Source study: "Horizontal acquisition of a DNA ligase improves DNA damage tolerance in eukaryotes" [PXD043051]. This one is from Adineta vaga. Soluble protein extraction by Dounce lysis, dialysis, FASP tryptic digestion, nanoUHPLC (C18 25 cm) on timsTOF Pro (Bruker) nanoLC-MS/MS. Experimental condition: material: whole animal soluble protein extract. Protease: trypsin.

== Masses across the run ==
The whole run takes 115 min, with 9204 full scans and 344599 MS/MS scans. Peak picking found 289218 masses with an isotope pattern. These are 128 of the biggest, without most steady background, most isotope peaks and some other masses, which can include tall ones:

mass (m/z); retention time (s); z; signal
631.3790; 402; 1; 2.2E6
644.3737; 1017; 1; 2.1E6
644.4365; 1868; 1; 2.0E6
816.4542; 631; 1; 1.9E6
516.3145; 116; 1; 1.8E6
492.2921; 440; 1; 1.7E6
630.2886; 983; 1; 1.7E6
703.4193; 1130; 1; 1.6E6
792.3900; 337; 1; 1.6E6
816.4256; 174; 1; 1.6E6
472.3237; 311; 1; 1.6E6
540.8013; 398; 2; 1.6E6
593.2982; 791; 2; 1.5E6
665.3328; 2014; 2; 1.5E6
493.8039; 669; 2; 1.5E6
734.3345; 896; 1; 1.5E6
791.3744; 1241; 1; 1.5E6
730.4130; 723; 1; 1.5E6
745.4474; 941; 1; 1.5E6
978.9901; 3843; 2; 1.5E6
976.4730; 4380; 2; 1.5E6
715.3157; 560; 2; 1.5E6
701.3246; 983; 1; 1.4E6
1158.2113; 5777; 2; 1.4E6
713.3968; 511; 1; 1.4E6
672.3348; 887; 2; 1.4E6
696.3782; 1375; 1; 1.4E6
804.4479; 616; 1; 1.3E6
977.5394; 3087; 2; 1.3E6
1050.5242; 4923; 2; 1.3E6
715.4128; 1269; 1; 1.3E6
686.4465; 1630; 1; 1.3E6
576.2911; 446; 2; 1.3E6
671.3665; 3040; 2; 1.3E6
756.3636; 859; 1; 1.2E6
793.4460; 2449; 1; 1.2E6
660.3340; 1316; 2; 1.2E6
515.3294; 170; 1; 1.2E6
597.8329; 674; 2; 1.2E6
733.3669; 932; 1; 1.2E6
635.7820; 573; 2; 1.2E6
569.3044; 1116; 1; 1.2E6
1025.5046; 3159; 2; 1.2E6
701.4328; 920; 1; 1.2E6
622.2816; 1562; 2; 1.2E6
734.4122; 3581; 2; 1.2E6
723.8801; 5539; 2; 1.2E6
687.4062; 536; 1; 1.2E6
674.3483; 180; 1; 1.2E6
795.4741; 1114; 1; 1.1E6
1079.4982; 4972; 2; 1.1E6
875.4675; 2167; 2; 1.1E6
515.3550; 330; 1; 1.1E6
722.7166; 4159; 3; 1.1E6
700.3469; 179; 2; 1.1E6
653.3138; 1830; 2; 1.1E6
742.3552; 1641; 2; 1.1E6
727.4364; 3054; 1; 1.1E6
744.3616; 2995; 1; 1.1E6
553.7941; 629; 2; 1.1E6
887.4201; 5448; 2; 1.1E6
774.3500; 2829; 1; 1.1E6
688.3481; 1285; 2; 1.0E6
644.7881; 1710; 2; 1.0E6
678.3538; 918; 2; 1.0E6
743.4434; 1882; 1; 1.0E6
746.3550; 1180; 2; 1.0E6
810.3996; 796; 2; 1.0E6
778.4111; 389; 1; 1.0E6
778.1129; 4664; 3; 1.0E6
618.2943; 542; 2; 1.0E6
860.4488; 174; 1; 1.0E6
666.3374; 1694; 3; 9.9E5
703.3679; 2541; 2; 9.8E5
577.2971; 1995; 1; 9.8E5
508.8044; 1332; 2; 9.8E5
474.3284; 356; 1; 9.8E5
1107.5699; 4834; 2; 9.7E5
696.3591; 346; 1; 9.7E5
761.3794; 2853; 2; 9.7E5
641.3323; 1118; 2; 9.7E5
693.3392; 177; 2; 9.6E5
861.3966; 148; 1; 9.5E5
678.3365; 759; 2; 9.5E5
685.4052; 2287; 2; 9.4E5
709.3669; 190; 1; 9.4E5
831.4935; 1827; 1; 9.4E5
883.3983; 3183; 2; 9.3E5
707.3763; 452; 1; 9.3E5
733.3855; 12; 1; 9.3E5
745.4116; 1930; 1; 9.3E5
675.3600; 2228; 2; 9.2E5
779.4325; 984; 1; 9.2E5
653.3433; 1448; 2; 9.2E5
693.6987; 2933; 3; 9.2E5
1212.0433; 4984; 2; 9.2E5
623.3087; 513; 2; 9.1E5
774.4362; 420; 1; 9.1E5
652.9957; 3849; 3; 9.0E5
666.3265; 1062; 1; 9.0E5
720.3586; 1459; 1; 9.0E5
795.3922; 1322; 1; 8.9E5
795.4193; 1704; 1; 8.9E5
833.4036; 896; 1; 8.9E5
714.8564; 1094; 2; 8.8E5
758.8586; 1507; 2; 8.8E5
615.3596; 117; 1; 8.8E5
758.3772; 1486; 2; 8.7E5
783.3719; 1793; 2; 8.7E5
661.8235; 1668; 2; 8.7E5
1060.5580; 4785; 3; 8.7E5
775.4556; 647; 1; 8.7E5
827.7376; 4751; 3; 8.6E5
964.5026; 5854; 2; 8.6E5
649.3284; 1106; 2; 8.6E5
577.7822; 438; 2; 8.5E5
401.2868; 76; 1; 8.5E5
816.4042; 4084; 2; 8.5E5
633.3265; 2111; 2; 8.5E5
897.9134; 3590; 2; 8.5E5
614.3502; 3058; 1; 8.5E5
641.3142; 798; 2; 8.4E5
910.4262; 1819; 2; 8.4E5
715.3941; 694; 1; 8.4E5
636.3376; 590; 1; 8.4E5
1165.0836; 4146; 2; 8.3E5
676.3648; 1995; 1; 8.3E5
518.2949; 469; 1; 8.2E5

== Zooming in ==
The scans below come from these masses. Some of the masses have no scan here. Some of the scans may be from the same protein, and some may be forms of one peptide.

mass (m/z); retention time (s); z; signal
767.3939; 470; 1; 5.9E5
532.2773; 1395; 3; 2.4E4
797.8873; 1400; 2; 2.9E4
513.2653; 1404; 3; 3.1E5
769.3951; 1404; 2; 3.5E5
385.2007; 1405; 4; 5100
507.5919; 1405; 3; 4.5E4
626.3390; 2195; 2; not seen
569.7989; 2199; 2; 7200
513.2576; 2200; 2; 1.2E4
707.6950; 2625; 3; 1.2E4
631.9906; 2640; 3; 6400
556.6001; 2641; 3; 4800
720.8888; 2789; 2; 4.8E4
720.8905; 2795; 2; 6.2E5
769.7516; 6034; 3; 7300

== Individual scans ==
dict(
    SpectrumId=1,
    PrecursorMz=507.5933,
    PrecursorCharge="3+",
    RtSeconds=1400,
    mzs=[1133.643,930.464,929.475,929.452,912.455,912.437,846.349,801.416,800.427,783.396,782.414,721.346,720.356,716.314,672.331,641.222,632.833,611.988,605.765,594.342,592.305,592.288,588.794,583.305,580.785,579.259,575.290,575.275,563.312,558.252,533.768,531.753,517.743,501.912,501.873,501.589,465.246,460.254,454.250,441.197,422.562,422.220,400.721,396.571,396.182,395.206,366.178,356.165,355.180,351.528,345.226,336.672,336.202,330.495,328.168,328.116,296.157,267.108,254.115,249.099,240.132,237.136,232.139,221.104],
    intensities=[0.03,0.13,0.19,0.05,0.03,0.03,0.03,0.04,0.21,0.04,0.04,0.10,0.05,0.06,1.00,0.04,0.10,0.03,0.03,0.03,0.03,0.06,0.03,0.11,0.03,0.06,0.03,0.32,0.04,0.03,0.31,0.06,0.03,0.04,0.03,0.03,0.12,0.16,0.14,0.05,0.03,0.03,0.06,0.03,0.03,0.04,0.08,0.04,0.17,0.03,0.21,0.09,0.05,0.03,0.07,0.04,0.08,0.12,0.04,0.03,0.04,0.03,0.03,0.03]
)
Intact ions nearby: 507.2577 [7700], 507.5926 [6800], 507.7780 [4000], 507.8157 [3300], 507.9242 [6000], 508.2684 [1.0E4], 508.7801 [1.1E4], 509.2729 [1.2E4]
Assignment: C[Pyro-carbamidomethyl]LVVHEKPDDLGR
How sure: fair
Source protein: Superoxide dismutase [Cu-Zn] (OXD698_LOCUS3272, A0A818JKV8, Adineta steineri), if the peptide is right
Assigned peaks:
y2 232.139
y3 345.226
y4 460.254
y5 575.275
y6 672.331
y6 2+ 336.672
y7 800.427
y7 2+ 400.721
y8 929.475
y8 2+ 465.246
y9 2+ 533.768
y10 2+ 583.305
y11 2+ 632.833
b3 356.165
b5 592.288
b6 721.346
y5-NH3 558.252
y7-H2O 782.414
y7-NH3 783.396
y8-NH3 912.437
b8-NH3 929.452
a3 328.168
parent-H2O 3+ 501.589
parent-NH3 3+ 501.912
VH internal 237.136
HE-H2O internal 249.099
HE internal 267.108
PDD internal 328.116
VVH internal 336.202
VHE internal 366.178
HEK internal 395.206
PDDL internal 441.197

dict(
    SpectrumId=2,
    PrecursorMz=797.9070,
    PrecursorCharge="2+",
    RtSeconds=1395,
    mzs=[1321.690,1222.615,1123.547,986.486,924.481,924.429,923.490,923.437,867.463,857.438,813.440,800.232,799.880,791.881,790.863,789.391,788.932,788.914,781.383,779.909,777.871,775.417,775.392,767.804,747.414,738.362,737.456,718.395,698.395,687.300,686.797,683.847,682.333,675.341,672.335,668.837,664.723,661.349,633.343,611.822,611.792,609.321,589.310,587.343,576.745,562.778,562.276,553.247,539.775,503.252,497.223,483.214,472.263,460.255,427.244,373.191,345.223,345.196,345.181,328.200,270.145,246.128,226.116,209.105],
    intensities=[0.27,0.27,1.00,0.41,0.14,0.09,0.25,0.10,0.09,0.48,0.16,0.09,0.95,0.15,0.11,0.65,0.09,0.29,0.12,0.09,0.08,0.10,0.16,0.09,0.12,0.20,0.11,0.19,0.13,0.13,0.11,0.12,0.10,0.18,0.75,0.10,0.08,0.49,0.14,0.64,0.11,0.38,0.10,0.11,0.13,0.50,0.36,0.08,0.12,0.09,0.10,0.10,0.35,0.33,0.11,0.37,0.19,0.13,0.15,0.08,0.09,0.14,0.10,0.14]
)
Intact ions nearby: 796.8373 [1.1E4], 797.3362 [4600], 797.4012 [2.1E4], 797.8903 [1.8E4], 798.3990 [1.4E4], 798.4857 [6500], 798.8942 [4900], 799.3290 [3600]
Assignment: C[Carbamidomethyl]LVVHEK[Carbamidomethyl]PDDLGR
How sure: good
Source protein: Superoxide dismutase [Cu-Zn] (OXD698_LOCUS3272, A0A818JKV8, Adineta steineri)
Assigned peaks:
y3 345.223
y4 460.255
y6 672.335
y7 857.438
y8 986.486
y9 1123.547
y9 2+ 562.276
y10 1222.615
y10 2+ 611.822
y11 1321.690
y11 2+ 661.349
b3 373.191
b4 472.263
b5 609.321
b6 738.362
b7 923.490
b11 2+ 682.333
y3-NH3 328.200
a2 246.128
a3 345.196
parent-H2O 2+ 788.914
parent-NH3 2+ 789.391
y9 2+ M+1 562.778

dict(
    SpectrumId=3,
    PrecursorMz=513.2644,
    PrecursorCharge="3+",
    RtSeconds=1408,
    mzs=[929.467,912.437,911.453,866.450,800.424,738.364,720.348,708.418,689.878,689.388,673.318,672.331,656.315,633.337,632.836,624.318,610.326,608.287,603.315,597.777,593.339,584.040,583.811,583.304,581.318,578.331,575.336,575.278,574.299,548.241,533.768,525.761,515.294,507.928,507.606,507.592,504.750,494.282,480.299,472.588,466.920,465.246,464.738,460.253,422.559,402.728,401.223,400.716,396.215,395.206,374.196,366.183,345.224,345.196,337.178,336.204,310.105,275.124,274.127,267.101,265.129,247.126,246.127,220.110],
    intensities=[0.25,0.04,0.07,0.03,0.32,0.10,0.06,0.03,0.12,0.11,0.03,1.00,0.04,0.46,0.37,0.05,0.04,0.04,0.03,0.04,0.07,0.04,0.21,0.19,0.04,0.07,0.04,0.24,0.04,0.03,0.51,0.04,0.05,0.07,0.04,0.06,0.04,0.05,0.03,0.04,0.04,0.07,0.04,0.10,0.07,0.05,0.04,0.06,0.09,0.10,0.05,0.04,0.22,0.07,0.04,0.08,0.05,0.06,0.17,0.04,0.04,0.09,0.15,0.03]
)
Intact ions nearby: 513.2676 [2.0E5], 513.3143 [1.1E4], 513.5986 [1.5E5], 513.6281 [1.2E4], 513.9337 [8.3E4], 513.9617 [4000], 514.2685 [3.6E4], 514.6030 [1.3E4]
Against scan 2, the neutral mass is about 57.03 Da lighter. Shared peaks include scan 2's b6, y3, y4 and y6. Moved by the same mass, divided by the ion's charge: scan 2's b7 to 866.450, y7 to 800.424, y8 to 929.467, y9 2+ to 533.768, y10 2+ to 583.304.
Assignment: C[Carbamidomethyl]LVVHEKPDDLGR
How sure: firm
Source protein: Superoxide dismutase [Cu-Zn] (OXD698_LOCUS3272, A0A818JKV8, Adineta steineri)
Assigned peaks:
y3 345.224
y4 460.253
y5 575.278
y6 672.331
y7 800.424
y7 2+ 400.716
y8 929.467
y8 2+ 465.246
y9 2+ 533.768
y10 2+ 583.304
y11 2+ 632.836
y12 2+ 689.388
b2 274.127
b6 738.364
b7 866.450
y8-H2O 911.453
y8-NH3 912.437
y10-H2O 2+ 574.299
y11-NH3 2+ 624.318
b6-H2O 720.348
a2 246.127
a3 345.196
parent-NH3 3+ 507.592
VVH internal 336.204
HEK internal 395.206
parent-NH3 3+ M+1 507.928
y11 2+ M+1 633.337

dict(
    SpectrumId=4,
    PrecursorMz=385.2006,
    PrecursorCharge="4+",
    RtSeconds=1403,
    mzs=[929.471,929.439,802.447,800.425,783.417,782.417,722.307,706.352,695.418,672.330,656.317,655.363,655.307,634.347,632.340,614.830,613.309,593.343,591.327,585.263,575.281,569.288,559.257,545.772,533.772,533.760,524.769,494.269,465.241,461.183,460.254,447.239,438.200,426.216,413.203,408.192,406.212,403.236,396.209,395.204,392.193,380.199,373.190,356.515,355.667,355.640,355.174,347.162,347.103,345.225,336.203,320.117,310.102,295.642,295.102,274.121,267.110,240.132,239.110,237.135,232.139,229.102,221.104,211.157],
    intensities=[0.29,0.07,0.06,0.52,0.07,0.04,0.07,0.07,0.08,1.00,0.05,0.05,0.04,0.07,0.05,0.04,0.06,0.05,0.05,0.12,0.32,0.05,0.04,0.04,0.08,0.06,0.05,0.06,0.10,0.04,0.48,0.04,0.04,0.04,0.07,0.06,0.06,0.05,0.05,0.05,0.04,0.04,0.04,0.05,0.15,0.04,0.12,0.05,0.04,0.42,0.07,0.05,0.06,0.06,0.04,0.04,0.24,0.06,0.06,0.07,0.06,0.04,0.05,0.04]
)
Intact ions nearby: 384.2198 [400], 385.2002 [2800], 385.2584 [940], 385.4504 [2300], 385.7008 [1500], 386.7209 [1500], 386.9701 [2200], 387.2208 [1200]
The same neutral mass as scan 3, at another charge and at about the same time. Recurring here: scan 3's y3, y4, y5, y6, y7, y8, y8 2+ and y9 2+.
Assignment: C[Carbamidomethyl]LVVHEKPDDLGR
How sure: firm
Source protein: Superoxide dismutase [Cu-Zn] (OXD698_LOCUS3272, A0A818JKV8, Adineta steineri)
Assigned peaks:
y2 232.139
y3 345.225
y4 460.254
y5 575.281
y6 672.330
y7 800.425
y8 929.471
y8 2+ 465.241
y9 2+ 533.772
b2 274.121
b3 373.190
y6-NH3 655.307
y7-H2O 782.417
y9-H2O 2+ 524.769
b3-H2O 355.174
VH internal 237.135
HE internal 267.110
VVH internal 336.203
HEK internal 395.204
VHEK internal 494.269

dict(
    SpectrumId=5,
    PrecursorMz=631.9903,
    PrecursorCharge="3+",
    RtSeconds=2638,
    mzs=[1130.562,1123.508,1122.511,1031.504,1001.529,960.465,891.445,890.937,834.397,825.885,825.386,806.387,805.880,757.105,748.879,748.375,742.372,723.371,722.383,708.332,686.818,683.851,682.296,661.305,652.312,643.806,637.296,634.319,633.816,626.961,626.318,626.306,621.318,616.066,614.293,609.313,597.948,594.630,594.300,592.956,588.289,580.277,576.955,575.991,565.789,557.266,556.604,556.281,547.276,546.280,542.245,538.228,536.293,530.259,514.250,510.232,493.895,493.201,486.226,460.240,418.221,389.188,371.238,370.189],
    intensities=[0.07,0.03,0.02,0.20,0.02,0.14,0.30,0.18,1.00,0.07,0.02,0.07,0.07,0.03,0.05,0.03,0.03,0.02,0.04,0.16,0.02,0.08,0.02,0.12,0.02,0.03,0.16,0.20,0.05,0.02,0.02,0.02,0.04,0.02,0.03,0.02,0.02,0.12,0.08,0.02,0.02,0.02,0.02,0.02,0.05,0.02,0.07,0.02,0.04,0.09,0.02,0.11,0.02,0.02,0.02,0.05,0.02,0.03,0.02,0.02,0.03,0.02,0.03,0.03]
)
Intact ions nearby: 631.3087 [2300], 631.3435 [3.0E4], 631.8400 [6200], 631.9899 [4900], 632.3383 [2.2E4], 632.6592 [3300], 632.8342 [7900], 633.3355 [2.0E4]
Assignment: LIGDEVHVAGNKDQWGR
How sure: firm
Source protein: Superoxide dismutase [Cu-Zn] (OXD698_LOCUS3272, A0A818JKV8, Adineta steineri)
Assigned peaks:
y3 418.221
y4 546.280
y5 661.305
y8 960.465
y9 1031.504
y10 1130.562
y10 2+ 565.789
y11 2+ 634.319
y12 2+ 683.851
y13 2+ 748.375
y14 2+ 805.880
y15 2+ 834.397
y15 3+ 556.604
y16 2+ 890.937
y16 3+ 594.300
y15-H2O 2+ 825.386
y15-NH3 2+ 825.885
parent-NH3 3+ 626.318
y16 3+ M+1 594.630
y13 2+ M+1 748.879
y14 2+ M+1 806.387
y16 2+ M+1 891.445

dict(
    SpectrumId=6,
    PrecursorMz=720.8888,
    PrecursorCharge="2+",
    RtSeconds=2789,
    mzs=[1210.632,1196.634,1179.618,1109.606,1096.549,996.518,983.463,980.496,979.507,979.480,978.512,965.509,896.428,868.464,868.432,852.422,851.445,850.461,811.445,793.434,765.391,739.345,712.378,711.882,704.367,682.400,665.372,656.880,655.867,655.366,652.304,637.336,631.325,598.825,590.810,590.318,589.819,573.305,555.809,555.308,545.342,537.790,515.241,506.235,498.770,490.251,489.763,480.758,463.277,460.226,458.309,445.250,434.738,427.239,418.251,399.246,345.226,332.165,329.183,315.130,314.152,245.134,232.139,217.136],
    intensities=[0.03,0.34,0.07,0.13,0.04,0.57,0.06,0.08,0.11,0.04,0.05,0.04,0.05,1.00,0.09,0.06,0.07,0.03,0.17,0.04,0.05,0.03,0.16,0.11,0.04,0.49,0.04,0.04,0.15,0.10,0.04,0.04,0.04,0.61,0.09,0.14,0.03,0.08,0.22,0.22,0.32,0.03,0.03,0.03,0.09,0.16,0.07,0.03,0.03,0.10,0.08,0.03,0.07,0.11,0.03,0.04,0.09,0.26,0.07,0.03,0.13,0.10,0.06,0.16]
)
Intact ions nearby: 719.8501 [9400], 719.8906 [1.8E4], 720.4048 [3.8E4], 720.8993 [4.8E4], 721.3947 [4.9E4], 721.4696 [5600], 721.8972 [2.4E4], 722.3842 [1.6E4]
Assignment: no confident match

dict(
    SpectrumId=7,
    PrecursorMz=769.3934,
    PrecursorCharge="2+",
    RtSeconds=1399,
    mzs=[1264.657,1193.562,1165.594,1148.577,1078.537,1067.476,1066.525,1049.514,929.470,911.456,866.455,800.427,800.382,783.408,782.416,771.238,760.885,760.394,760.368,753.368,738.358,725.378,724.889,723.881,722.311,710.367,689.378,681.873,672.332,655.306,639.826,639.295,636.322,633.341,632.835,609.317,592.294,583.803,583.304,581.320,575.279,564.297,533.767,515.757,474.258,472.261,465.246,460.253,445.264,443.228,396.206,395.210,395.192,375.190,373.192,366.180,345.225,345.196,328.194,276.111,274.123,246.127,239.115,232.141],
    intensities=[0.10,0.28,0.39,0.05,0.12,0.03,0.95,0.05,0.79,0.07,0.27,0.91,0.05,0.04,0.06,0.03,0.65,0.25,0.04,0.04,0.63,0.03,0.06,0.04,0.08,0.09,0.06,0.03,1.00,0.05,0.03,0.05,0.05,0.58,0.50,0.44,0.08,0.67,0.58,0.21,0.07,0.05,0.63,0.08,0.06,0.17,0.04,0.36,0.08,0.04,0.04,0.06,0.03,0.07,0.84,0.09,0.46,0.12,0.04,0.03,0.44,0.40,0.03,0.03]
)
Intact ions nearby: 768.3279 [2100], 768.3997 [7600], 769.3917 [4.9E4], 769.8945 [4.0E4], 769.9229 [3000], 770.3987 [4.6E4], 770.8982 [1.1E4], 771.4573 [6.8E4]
Same neutral mass as scan 3, at another charge and at about the same time. The peaks in common include scan 3's y5, y6, y7, y8, y9 2+, y10 2+, y11 2+ and y12 2+.
Assignment: C[Carbamidomethyl]LVVHEKPDDLGR
How sure: firm
Source protein: Superoxide dismutase [Cu-Zn] (OXD698_LOCUS3272, A0A818JKV8, Adineta steineri)
Assigned peaks:
y2 232.141
y3 345.225
y4 460.253
y5 575.279
y6 672.332
y7 800.427
y8 929.470
y9 1066.525
y9 2+ 533.767
y10 1165.594
y10 2+ 583.304
y11 1264.657
y11 2+ 632.835
y12 2+ 689.378
b2 274.123
b3 373.192
b4 472.261
b5 609.317
b6 738.358
b7 866.455
b9 1078.537
b10 1193.562
y3-NH3 328.194
y4-NH3 443.228
y6-NH3 655.306
y7-H2O 782.416
y7-NH3 783.408
y8-H2O 911.456
y10-NH3 1148.577
a2 246.127
a3 345.196
a5 581.320
a6 710.367
parent-H2O 2+ 760.394
parent-NH3 2+ 760.885
VHE internal 366.180
VVHE internal 465.246
y10 2+ M+1 583.803
y11 2+ M+1 633.341

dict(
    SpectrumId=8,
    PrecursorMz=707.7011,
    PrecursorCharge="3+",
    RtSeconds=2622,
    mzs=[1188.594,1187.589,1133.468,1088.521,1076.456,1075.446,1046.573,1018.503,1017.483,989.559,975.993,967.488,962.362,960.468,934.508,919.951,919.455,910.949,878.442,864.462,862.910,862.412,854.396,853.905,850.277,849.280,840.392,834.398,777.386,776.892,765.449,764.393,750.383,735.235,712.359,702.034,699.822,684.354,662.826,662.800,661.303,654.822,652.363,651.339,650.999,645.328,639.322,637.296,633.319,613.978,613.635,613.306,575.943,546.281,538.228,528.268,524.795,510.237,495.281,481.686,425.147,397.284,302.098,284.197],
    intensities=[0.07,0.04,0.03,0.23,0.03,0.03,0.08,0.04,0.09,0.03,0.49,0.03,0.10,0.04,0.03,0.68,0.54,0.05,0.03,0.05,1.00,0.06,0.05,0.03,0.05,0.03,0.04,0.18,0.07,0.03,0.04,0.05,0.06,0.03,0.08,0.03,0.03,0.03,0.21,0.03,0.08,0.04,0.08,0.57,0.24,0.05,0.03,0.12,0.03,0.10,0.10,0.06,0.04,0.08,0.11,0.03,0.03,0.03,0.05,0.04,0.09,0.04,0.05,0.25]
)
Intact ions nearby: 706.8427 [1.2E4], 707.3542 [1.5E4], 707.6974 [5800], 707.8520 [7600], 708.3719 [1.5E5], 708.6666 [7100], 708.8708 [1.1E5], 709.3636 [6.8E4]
Compared with scan 5, the neutral mass is about 227.13 Da heavier. Shared peaks include that scan's y4 and y5. Moved by the same mass, divided by the ion's charge: that scan's y8 to 1187.589 (y10 here), y14 2+ to 919.455 (y16 2+ here).
Assignment: AVLIGDEVHVAGNK[Carbamidomethyl]DQWGR
How sure: fair
Source protein: Superoxide dismutase [Cu-Zn] (OXD698_LOCUS3272, A0A818JKV8, Adineta steineri), if the peptide is right
Assigned peaks:
y4 546.281
y5 661.303
y7 960.468
y8 1017.483
y9 1088.521
y10 1187.589
y11 2+ 662.826
y12 2+ 712.359
y13 2+ 776.892
y14 2+ 834.398
y15 2+ 862.910
y16 2+ 919.455
y16 3+ 613.306
y17 2+ 975.993
y17 3+ 650.999
b3 284.197
b4 397.284
b9 934.508
y4-H2O 528.268
y15-H2O 2+ 853.905
y15-NH3 2+ 854.396
y16-NH3 2+ 910.949
y17-NH3 2+ 967.488
parent-NH3 3+ 702.034
GDE internal 302.098
y16 3+ M+1 613.635
y16 2+ M+1 919.951

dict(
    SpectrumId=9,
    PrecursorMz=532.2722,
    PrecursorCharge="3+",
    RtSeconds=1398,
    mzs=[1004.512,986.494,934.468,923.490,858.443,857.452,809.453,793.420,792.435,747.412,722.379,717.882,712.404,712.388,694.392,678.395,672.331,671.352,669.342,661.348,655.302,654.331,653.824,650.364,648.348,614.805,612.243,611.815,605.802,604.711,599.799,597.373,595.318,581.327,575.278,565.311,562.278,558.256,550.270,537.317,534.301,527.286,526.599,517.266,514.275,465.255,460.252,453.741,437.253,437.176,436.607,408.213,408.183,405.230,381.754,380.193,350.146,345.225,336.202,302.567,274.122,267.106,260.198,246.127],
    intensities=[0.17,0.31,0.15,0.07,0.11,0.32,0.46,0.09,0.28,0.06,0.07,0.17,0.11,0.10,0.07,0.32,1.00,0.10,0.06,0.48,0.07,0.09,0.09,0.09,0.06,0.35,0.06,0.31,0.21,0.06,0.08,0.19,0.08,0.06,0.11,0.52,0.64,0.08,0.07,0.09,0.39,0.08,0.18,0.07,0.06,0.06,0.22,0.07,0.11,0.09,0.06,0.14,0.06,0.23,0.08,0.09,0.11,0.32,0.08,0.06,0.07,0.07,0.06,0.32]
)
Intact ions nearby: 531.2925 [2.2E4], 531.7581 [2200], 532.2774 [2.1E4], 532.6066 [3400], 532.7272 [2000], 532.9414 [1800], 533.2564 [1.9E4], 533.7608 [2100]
The same neutral mass as scan 2, in a different charge state and at about the same time. The peaks in common include that scan's y3, y4, y6, y7, y8, y9 2+, y10 2+ and y11 2+.
Assignment: C[Carbamidomethyl]LVVHEK[Carbamidomethyl]PDDLGR
How sure: good
Source protein: Superoxide dismutase [Cu-Zn] (OXD698_LOCUS3272, A0A818JKV8, Adineta steineri)
Assigned peaks:
y3 345.225
y4 460.252
y5 575.278
y6 672.331
y7 857.452
y8 986.494
y9 2+ 562.278
y10 2+ 611.815
y10 3+ 408.213
y11 2+ 661.348
y12 2+ 717.882
b2 274.122
b7 923.490
y5-NH3 558.256
y6-NH3 655.302
a2 246.127
parent-NH3 3+ 526.599
VVH internal 336.202

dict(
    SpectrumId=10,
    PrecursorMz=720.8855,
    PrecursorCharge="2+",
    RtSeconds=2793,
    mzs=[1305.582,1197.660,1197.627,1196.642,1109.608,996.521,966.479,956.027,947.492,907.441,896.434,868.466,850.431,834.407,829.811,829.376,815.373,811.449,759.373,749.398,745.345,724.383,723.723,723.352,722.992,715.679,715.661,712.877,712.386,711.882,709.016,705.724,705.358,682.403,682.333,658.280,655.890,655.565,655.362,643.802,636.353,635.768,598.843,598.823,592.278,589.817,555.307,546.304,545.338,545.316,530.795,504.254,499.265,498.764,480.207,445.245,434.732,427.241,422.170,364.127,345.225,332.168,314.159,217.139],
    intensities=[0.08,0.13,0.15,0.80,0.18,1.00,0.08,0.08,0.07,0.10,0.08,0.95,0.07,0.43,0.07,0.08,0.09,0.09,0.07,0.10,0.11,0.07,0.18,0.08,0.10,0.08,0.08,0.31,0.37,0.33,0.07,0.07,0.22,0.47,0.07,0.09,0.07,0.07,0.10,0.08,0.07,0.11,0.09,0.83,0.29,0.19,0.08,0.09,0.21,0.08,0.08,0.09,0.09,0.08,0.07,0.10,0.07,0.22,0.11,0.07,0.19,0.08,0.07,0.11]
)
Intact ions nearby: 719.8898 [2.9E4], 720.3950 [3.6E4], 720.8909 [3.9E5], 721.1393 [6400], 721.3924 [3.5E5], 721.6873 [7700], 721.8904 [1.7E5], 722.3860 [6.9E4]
Assignment: no confident match

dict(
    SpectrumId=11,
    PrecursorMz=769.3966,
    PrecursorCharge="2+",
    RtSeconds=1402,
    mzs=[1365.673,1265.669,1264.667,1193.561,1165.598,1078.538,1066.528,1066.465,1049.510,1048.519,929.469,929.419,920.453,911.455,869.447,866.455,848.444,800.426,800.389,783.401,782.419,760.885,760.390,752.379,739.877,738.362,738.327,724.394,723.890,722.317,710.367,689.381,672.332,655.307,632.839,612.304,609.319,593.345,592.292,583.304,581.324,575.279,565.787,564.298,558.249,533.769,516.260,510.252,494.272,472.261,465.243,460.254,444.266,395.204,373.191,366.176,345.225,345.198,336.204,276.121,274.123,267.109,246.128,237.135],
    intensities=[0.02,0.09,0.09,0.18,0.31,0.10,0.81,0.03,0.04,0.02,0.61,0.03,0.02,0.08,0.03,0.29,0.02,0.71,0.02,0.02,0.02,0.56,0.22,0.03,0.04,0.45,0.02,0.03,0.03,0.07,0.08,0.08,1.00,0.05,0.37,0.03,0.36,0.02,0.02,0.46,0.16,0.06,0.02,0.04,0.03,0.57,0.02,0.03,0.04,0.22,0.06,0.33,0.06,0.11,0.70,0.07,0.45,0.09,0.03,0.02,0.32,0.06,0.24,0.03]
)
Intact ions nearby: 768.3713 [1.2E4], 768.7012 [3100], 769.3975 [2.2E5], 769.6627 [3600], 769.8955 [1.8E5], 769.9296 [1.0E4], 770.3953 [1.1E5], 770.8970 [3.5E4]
The same neutral mass as scan 4, in a different charge state and at about the same time. The peaks in common include that scan's y3, y4, y5, y6, y7, y8, y8 2+ and y9 2+.
Assignment: C[Carbamidomethyl]LVVHEKPDDLGR
How sure: firm
Source protein: Superoxide dismutase [Cu-Zn] (OXD698_LOCUS3272, A0A818JKV8, Adineta steineri)
Assigned peaks:
y3 345.225
y4 460.254
y5 575.279
y6 672.332
y7 800.426
y8 929.469
y8 2+ 465.243
y9 1066.528
y9 2+ 533.769
y10 1165.598
y10 2+ 583.304
y11 1264.667
y11 2+ 632.839
y12 2+ 689.381
b2 274.123
b3 373.191
b4 472.261
b5 609.319
b6 738.362
b7 866.455
b9 1078.538
b10 1193.561
y5-NH3 558.249
y6-NH3 655.307
y7-H2O 782.419
y7-NH3 783.401
y8-H2O 911.455
y9-H2O 1048.519
y9-NH3 1049.510
b7-H2O 848.444
a2 246.128
a3 345.198
a4 444.266
a5 581.324
a6 710.367
parent-H2O 2+ 760.390
parent-NH3 2+ 760.885
VH internal 237.135
HE internal 267.109
VVH internal 336.204
VHE internal 366.176
HEK internal 395.204
VHEK internal 494.272
y11 M+1 1265.669

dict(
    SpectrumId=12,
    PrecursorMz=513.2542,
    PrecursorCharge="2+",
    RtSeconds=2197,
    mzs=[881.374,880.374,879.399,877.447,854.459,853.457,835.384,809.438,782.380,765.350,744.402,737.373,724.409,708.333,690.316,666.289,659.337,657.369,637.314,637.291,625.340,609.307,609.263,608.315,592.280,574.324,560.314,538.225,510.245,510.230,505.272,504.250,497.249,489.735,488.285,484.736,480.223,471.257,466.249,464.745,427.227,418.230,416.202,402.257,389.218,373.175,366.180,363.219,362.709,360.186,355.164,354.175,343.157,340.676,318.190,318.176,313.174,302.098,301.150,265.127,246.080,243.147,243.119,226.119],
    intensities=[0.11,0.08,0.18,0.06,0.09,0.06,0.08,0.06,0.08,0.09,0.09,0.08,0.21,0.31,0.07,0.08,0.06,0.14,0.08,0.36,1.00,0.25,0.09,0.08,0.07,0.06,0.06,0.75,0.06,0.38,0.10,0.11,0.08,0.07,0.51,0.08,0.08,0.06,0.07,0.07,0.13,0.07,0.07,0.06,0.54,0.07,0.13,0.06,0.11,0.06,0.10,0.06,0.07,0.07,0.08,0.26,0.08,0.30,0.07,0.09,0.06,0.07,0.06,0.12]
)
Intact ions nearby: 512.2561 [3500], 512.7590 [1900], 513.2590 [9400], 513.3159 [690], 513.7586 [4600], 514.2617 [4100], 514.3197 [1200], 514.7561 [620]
Assignment: GDEVHVAGNK
How sure: firm
Source protein: Superoxide dismutase [Cu-Zn] (OXD698_LOCUS3272, A0A818JKV8, Adineta steineri)
Assigned peaks:
y3 318.176
y4 389.218
y5 488.285
y6 625.340
y6 2+ 313.174
y7 724.409
y7 2+ 362.709
y8 853.457
y8 2+ 427.227
y9 2+ 484.736
b3 302.098
b5 538.225
b6 637.291
b7 708.333
b8 765.350
b9 879.399
y2-H2O 243.147
y3-NH3 301.150
y5-NH3 471.257
y6-NH3 608.315
y8-H2O 2+ 418.230
b7-H2O 690.316
a5 510.230
parent-H2O 2+ 504.250

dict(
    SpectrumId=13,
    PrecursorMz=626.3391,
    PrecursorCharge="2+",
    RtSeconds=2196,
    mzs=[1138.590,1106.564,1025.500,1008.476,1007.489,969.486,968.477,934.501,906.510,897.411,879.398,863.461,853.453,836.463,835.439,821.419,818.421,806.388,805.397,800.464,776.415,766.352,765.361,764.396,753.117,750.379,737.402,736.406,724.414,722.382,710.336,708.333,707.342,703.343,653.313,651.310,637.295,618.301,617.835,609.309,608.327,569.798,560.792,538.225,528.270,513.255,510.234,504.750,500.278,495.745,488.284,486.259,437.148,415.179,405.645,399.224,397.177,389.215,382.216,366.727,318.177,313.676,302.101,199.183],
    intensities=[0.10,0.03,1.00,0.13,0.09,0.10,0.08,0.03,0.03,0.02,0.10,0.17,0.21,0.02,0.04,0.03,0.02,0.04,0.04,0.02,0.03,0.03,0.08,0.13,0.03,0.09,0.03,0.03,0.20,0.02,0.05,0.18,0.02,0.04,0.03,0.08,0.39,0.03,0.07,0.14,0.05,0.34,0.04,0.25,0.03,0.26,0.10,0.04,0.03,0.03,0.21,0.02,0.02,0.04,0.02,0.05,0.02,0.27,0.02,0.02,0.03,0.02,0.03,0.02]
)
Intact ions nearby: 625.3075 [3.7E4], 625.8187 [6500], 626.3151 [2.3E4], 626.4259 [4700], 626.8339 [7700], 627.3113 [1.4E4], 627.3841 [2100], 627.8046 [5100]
Against scan 12, this peptide measures about 226.17 Da heavier. Shared peaks include scan 12's y3, y4, y5, y7 and y8. Moved by the same mass: that scan's b3 to 528.270 (b5 here), b5 to 764.396 (b7 here), b6 to 863.461 (b8 here), b7 to 934.501 (b9 here).
Assignment: LIGDEVHVAGNK
How sure: firm
Source protein: Superoxide dismutase [Cu-Zn] (OXD698_LOCUS3272, A0A818JKV8, Adineta steineri)
Assigned peaks:
y3 318.177
y4 389.215
y5 488.284
y7 724.414
y8 853.453
y9 968.477
y10 1025.500
y10 2+ 513.255
y11 1138.590
y11 2+ 569.798
b4 399.224
b5 528.270
b7 764.396
b8 863.461
b9 934.501
y8-H2O 835.439
y10-H2O 1007.489
y10-NH3 1008.476
y11-H2O 2+ 560.792
a2 199.183
a9 906.510
GDE internal 302.101

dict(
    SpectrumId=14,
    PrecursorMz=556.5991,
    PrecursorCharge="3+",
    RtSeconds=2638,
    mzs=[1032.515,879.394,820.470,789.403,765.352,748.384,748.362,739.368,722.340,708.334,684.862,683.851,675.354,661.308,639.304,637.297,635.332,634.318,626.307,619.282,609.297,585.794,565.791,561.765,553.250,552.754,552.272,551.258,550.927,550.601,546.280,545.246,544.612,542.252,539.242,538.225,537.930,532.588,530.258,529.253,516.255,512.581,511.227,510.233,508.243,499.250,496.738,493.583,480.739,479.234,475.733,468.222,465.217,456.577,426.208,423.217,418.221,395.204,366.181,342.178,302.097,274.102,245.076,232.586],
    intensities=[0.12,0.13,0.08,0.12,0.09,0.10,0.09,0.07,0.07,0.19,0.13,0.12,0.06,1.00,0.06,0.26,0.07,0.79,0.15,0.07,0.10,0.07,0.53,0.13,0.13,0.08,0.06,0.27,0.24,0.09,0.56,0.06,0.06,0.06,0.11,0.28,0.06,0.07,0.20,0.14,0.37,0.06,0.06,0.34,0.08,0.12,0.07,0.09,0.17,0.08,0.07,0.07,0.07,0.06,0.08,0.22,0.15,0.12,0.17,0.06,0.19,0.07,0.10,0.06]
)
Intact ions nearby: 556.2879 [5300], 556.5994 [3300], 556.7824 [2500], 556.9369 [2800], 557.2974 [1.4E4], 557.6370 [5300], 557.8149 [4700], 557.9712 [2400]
Relative to scan 5, this peptide measures about 226.17 Da lighter. The two peak together, so the shorter may have broken off the longer in the ion source. The peaks in common include scan 5's y3, y4, y5, y10 2+, y11 2+, y12 2+ and y13 2+.
Assignment: GDEVHVAGNKDQWGR
How sure: firm
Source protein: Superoxide dismutase [Cu-Zn] (OXD698_LOCUS3272, A0A818JKV8, Adineta steineri)
Assigned peaks:
y3 418.221
y4 546.280
y5 661.308
y6 789.403
y6 2+ 395.204
y8 2+ 480.739
y9 2+ 516.255
y10 2+ 565.791
y11 2+ 634.318
y12 2+ 683.851
y13 2+ 748.384
y13 3+ 499.250
b3 302.097
b5 538.225
b6 637.297
b7 708.334
b8 765.352
b9 879.394
b11 2+ 561.765
y4-NH3 529.253
y13-H2O 2+ 739.368
b6-H2O 619.282
b11-H2O 2+ 552.754
b11-NH3 2+ 553.250
a3 274.102
a5 510.233
a6 609.297
parent-H2O 3+ 550.601
parent-NH3 3+ 550.927
DE internal 245.076
VAGN internal 342.178
EVH internal 366.181
parent-NH3 3+ M+1 551.258

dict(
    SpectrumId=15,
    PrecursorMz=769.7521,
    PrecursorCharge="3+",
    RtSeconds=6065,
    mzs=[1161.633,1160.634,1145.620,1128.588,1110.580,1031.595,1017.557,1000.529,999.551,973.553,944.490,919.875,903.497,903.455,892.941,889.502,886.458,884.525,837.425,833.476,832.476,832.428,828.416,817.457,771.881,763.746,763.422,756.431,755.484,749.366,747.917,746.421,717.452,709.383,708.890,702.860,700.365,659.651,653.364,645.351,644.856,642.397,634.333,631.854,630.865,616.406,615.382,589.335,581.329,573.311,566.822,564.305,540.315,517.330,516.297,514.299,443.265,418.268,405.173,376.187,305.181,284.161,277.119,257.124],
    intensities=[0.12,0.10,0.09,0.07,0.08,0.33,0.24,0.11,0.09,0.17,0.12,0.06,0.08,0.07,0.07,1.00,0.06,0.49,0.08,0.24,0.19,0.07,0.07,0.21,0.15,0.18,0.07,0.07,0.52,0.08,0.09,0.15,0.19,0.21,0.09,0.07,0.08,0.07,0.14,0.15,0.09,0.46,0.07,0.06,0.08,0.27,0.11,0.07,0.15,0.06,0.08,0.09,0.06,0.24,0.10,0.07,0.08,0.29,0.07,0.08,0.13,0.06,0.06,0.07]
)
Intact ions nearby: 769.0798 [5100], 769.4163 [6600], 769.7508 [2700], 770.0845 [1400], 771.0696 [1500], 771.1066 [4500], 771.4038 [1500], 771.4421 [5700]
Assignment: KPVYGVIEFEQQGDTVVITGK
How sure: firm
Source protein: Superoxide dismutase [Cu-Zn] (OXD698_LOCUS3272, A0A818JKV8, Adineta steineri)
Assigned peaks:
y3 305.181
y4 418.268
y5 517.330
y6 616.406
y7 717.452
y8 832.476
y9 889.502
y10 1017.557
y11 1145.620
y11 2+ 573.311
y15 2+ 832.428
y10-H2O 999.551
y10-NH3 1000.529
y11-NH3 1128.588
y11-H2O 2+ 564.305
y13-NH3 2+ 702.860
b15-H2O 2+ 837.425
parent-H2O 3+ 763.746

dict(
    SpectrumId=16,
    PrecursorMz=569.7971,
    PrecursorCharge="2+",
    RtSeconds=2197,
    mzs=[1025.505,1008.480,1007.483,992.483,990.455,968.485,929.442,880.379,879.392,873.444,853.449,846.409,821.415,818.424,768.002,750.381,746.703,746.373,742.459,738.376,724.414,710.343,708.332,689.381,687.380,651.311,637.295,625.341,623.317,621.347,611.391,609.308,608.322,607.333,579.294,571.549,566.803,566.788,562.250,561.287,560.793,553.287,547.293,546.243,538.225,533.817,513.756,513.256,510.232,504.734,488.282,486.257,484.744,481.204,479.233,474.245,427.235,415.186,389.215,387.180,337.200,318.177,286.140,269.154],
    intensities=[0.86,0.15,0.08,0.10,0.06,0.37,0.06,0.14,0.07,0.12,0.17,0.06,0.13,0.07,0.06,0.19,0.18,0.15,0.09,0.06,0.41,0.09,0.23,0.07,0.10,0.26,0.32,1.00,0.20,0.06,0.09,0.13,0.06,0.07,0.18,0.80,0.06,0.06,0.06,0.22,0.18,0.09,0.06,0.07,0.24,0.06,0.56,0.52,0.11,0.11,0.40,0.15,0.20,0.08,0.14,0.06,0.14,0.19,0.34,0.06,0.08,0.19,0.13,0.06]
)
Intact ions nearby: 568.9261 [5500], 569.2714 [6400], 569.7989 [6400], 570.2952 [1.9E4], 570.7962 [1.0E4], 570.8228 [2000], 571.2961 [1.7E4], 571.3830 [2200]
Compared with scan 13, the neutral mass is about 113.08 Da lighter. Recurring here: scan 13's y3, y4, y5, y7, y8, y9, y10 and y10 2+. Moved by the same mass: scan 13's b4 to 286.140 (b3 here), b5 to 415.186 (b4 here), b7 to 651.311 (b6 here), b8 to 750.381 (b7 here), b9 to 821.415 (b8 here).
Assignment: IGDEVHVAGNK
How sure: firm
Source protein: Superoxide dismutase [Cu-Zn] (OXD698_LOCUS3272, A0A818JKV8, Adineta steineri)
Assigned peaks:
y3 318.177
y4 389.215
y5 488.282
y6 625.341
y7 724.414
y8 853.449
y8 2+ 427.235
y9 968.485
y9 2+ 484.744
y10 1025.505
y10 2+ 513.256
b3 286.140
b4 415.186
b6 651.311
b7 750.381
b8 821.415
b10 992.483
y6-NH3 608.322
y10-H2O 1007.483
y10-NH3 1008.480
y10-NH3 2+ 504.734
a6 623.317
parent-H2O 2+ 560.793
parent-NH3 2+ 561.287
DEVH internal 481.204
y10 2+ M+1 513.756

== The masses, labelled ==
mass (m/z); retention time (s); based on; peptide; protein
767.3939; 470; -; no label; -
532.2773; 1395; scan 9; C[Carbamidomethyl]LVVHEK[Carbamidomethyl]PDDLGR; Superoxide dismutase [Cu-Zn] (A0A818JKV8)
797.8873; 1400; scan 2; C[Carbamidomethyl]LVVHEK[Carbamidomethyl]PDDLGR; Superoxide dismutase [Cu-Zn] (A0A818JKV8)
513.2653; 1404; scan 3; C[Carbamidomethyl]LVVHEKPDDLGR; Superoxide dismutase [Cu-Zn] (A0A818JKV8)
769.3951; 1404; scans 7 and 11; C[Carbamidomethyl]LVVHEKPDDLGR; Superoxide dismutase [Cu-Zn] (A0A818JKV8)
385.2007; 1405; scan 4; C[Carbamidomethyl]LVVHEKPDDLGR; Superoxide dismutase [Cu-Zn] (A0A818JKV8)
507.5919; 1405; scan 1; C[Pyro-carbamidomethyl]LVVHEKPDDLGR (uncertain); Superoxide dismutase [Cu-Zn] (A0A818JKV8), if the peptide is right
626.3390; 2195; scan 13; LIGDEVHVAGNK; Superoxide dismutase [Cu-Zn] (A0A818JKV8)
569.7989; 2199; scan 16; IGDEVHVAGNK; Superoxide dismutase [Cu-Zn] (A0A818JKV8)
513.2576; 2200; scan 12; GDEVHVAGNK; Superoxide dismutase [Cu-Zn] (A0A818JKV8)
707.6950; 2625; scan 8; AVLIGDEVHVAGNK[Carbamidomethyl]DQWGR (uncertain); Superoxide dismutase [Cu-Zn] (A0A818JKV8), if the peptide is right
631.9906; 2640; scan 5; LIGDEVHVAGNKDQWGR; Superoxide dismutase [Cu-Zn] (A0A818JKV8)
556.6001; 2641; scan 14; GDEVHVAGNKDQWGR; Superoxide dismutase [Cu-Zn] (A0A818JKV8)
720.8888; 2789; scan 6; no label; -
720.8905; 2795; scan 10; no label; -
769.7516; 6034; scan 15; KPVYGVIEFEQQGDTVVITGK; Superoxide dismutase [Cu-Zn] (A0A818JKV8)

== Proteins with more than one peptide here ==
- Scans 2, 3, 4, 5, 7, 9, 11, 12, 13, 14, 15 and 16: 7 peptides of Superoxide dismutase [Cu-Zn] (OXD698_LOCUS3272, A0A818JKV8, Adineta steineri). These scans cover residues 10-26, 45-65 and 148-160 of its 356 residues. Scans 1 and 8 may belong here too.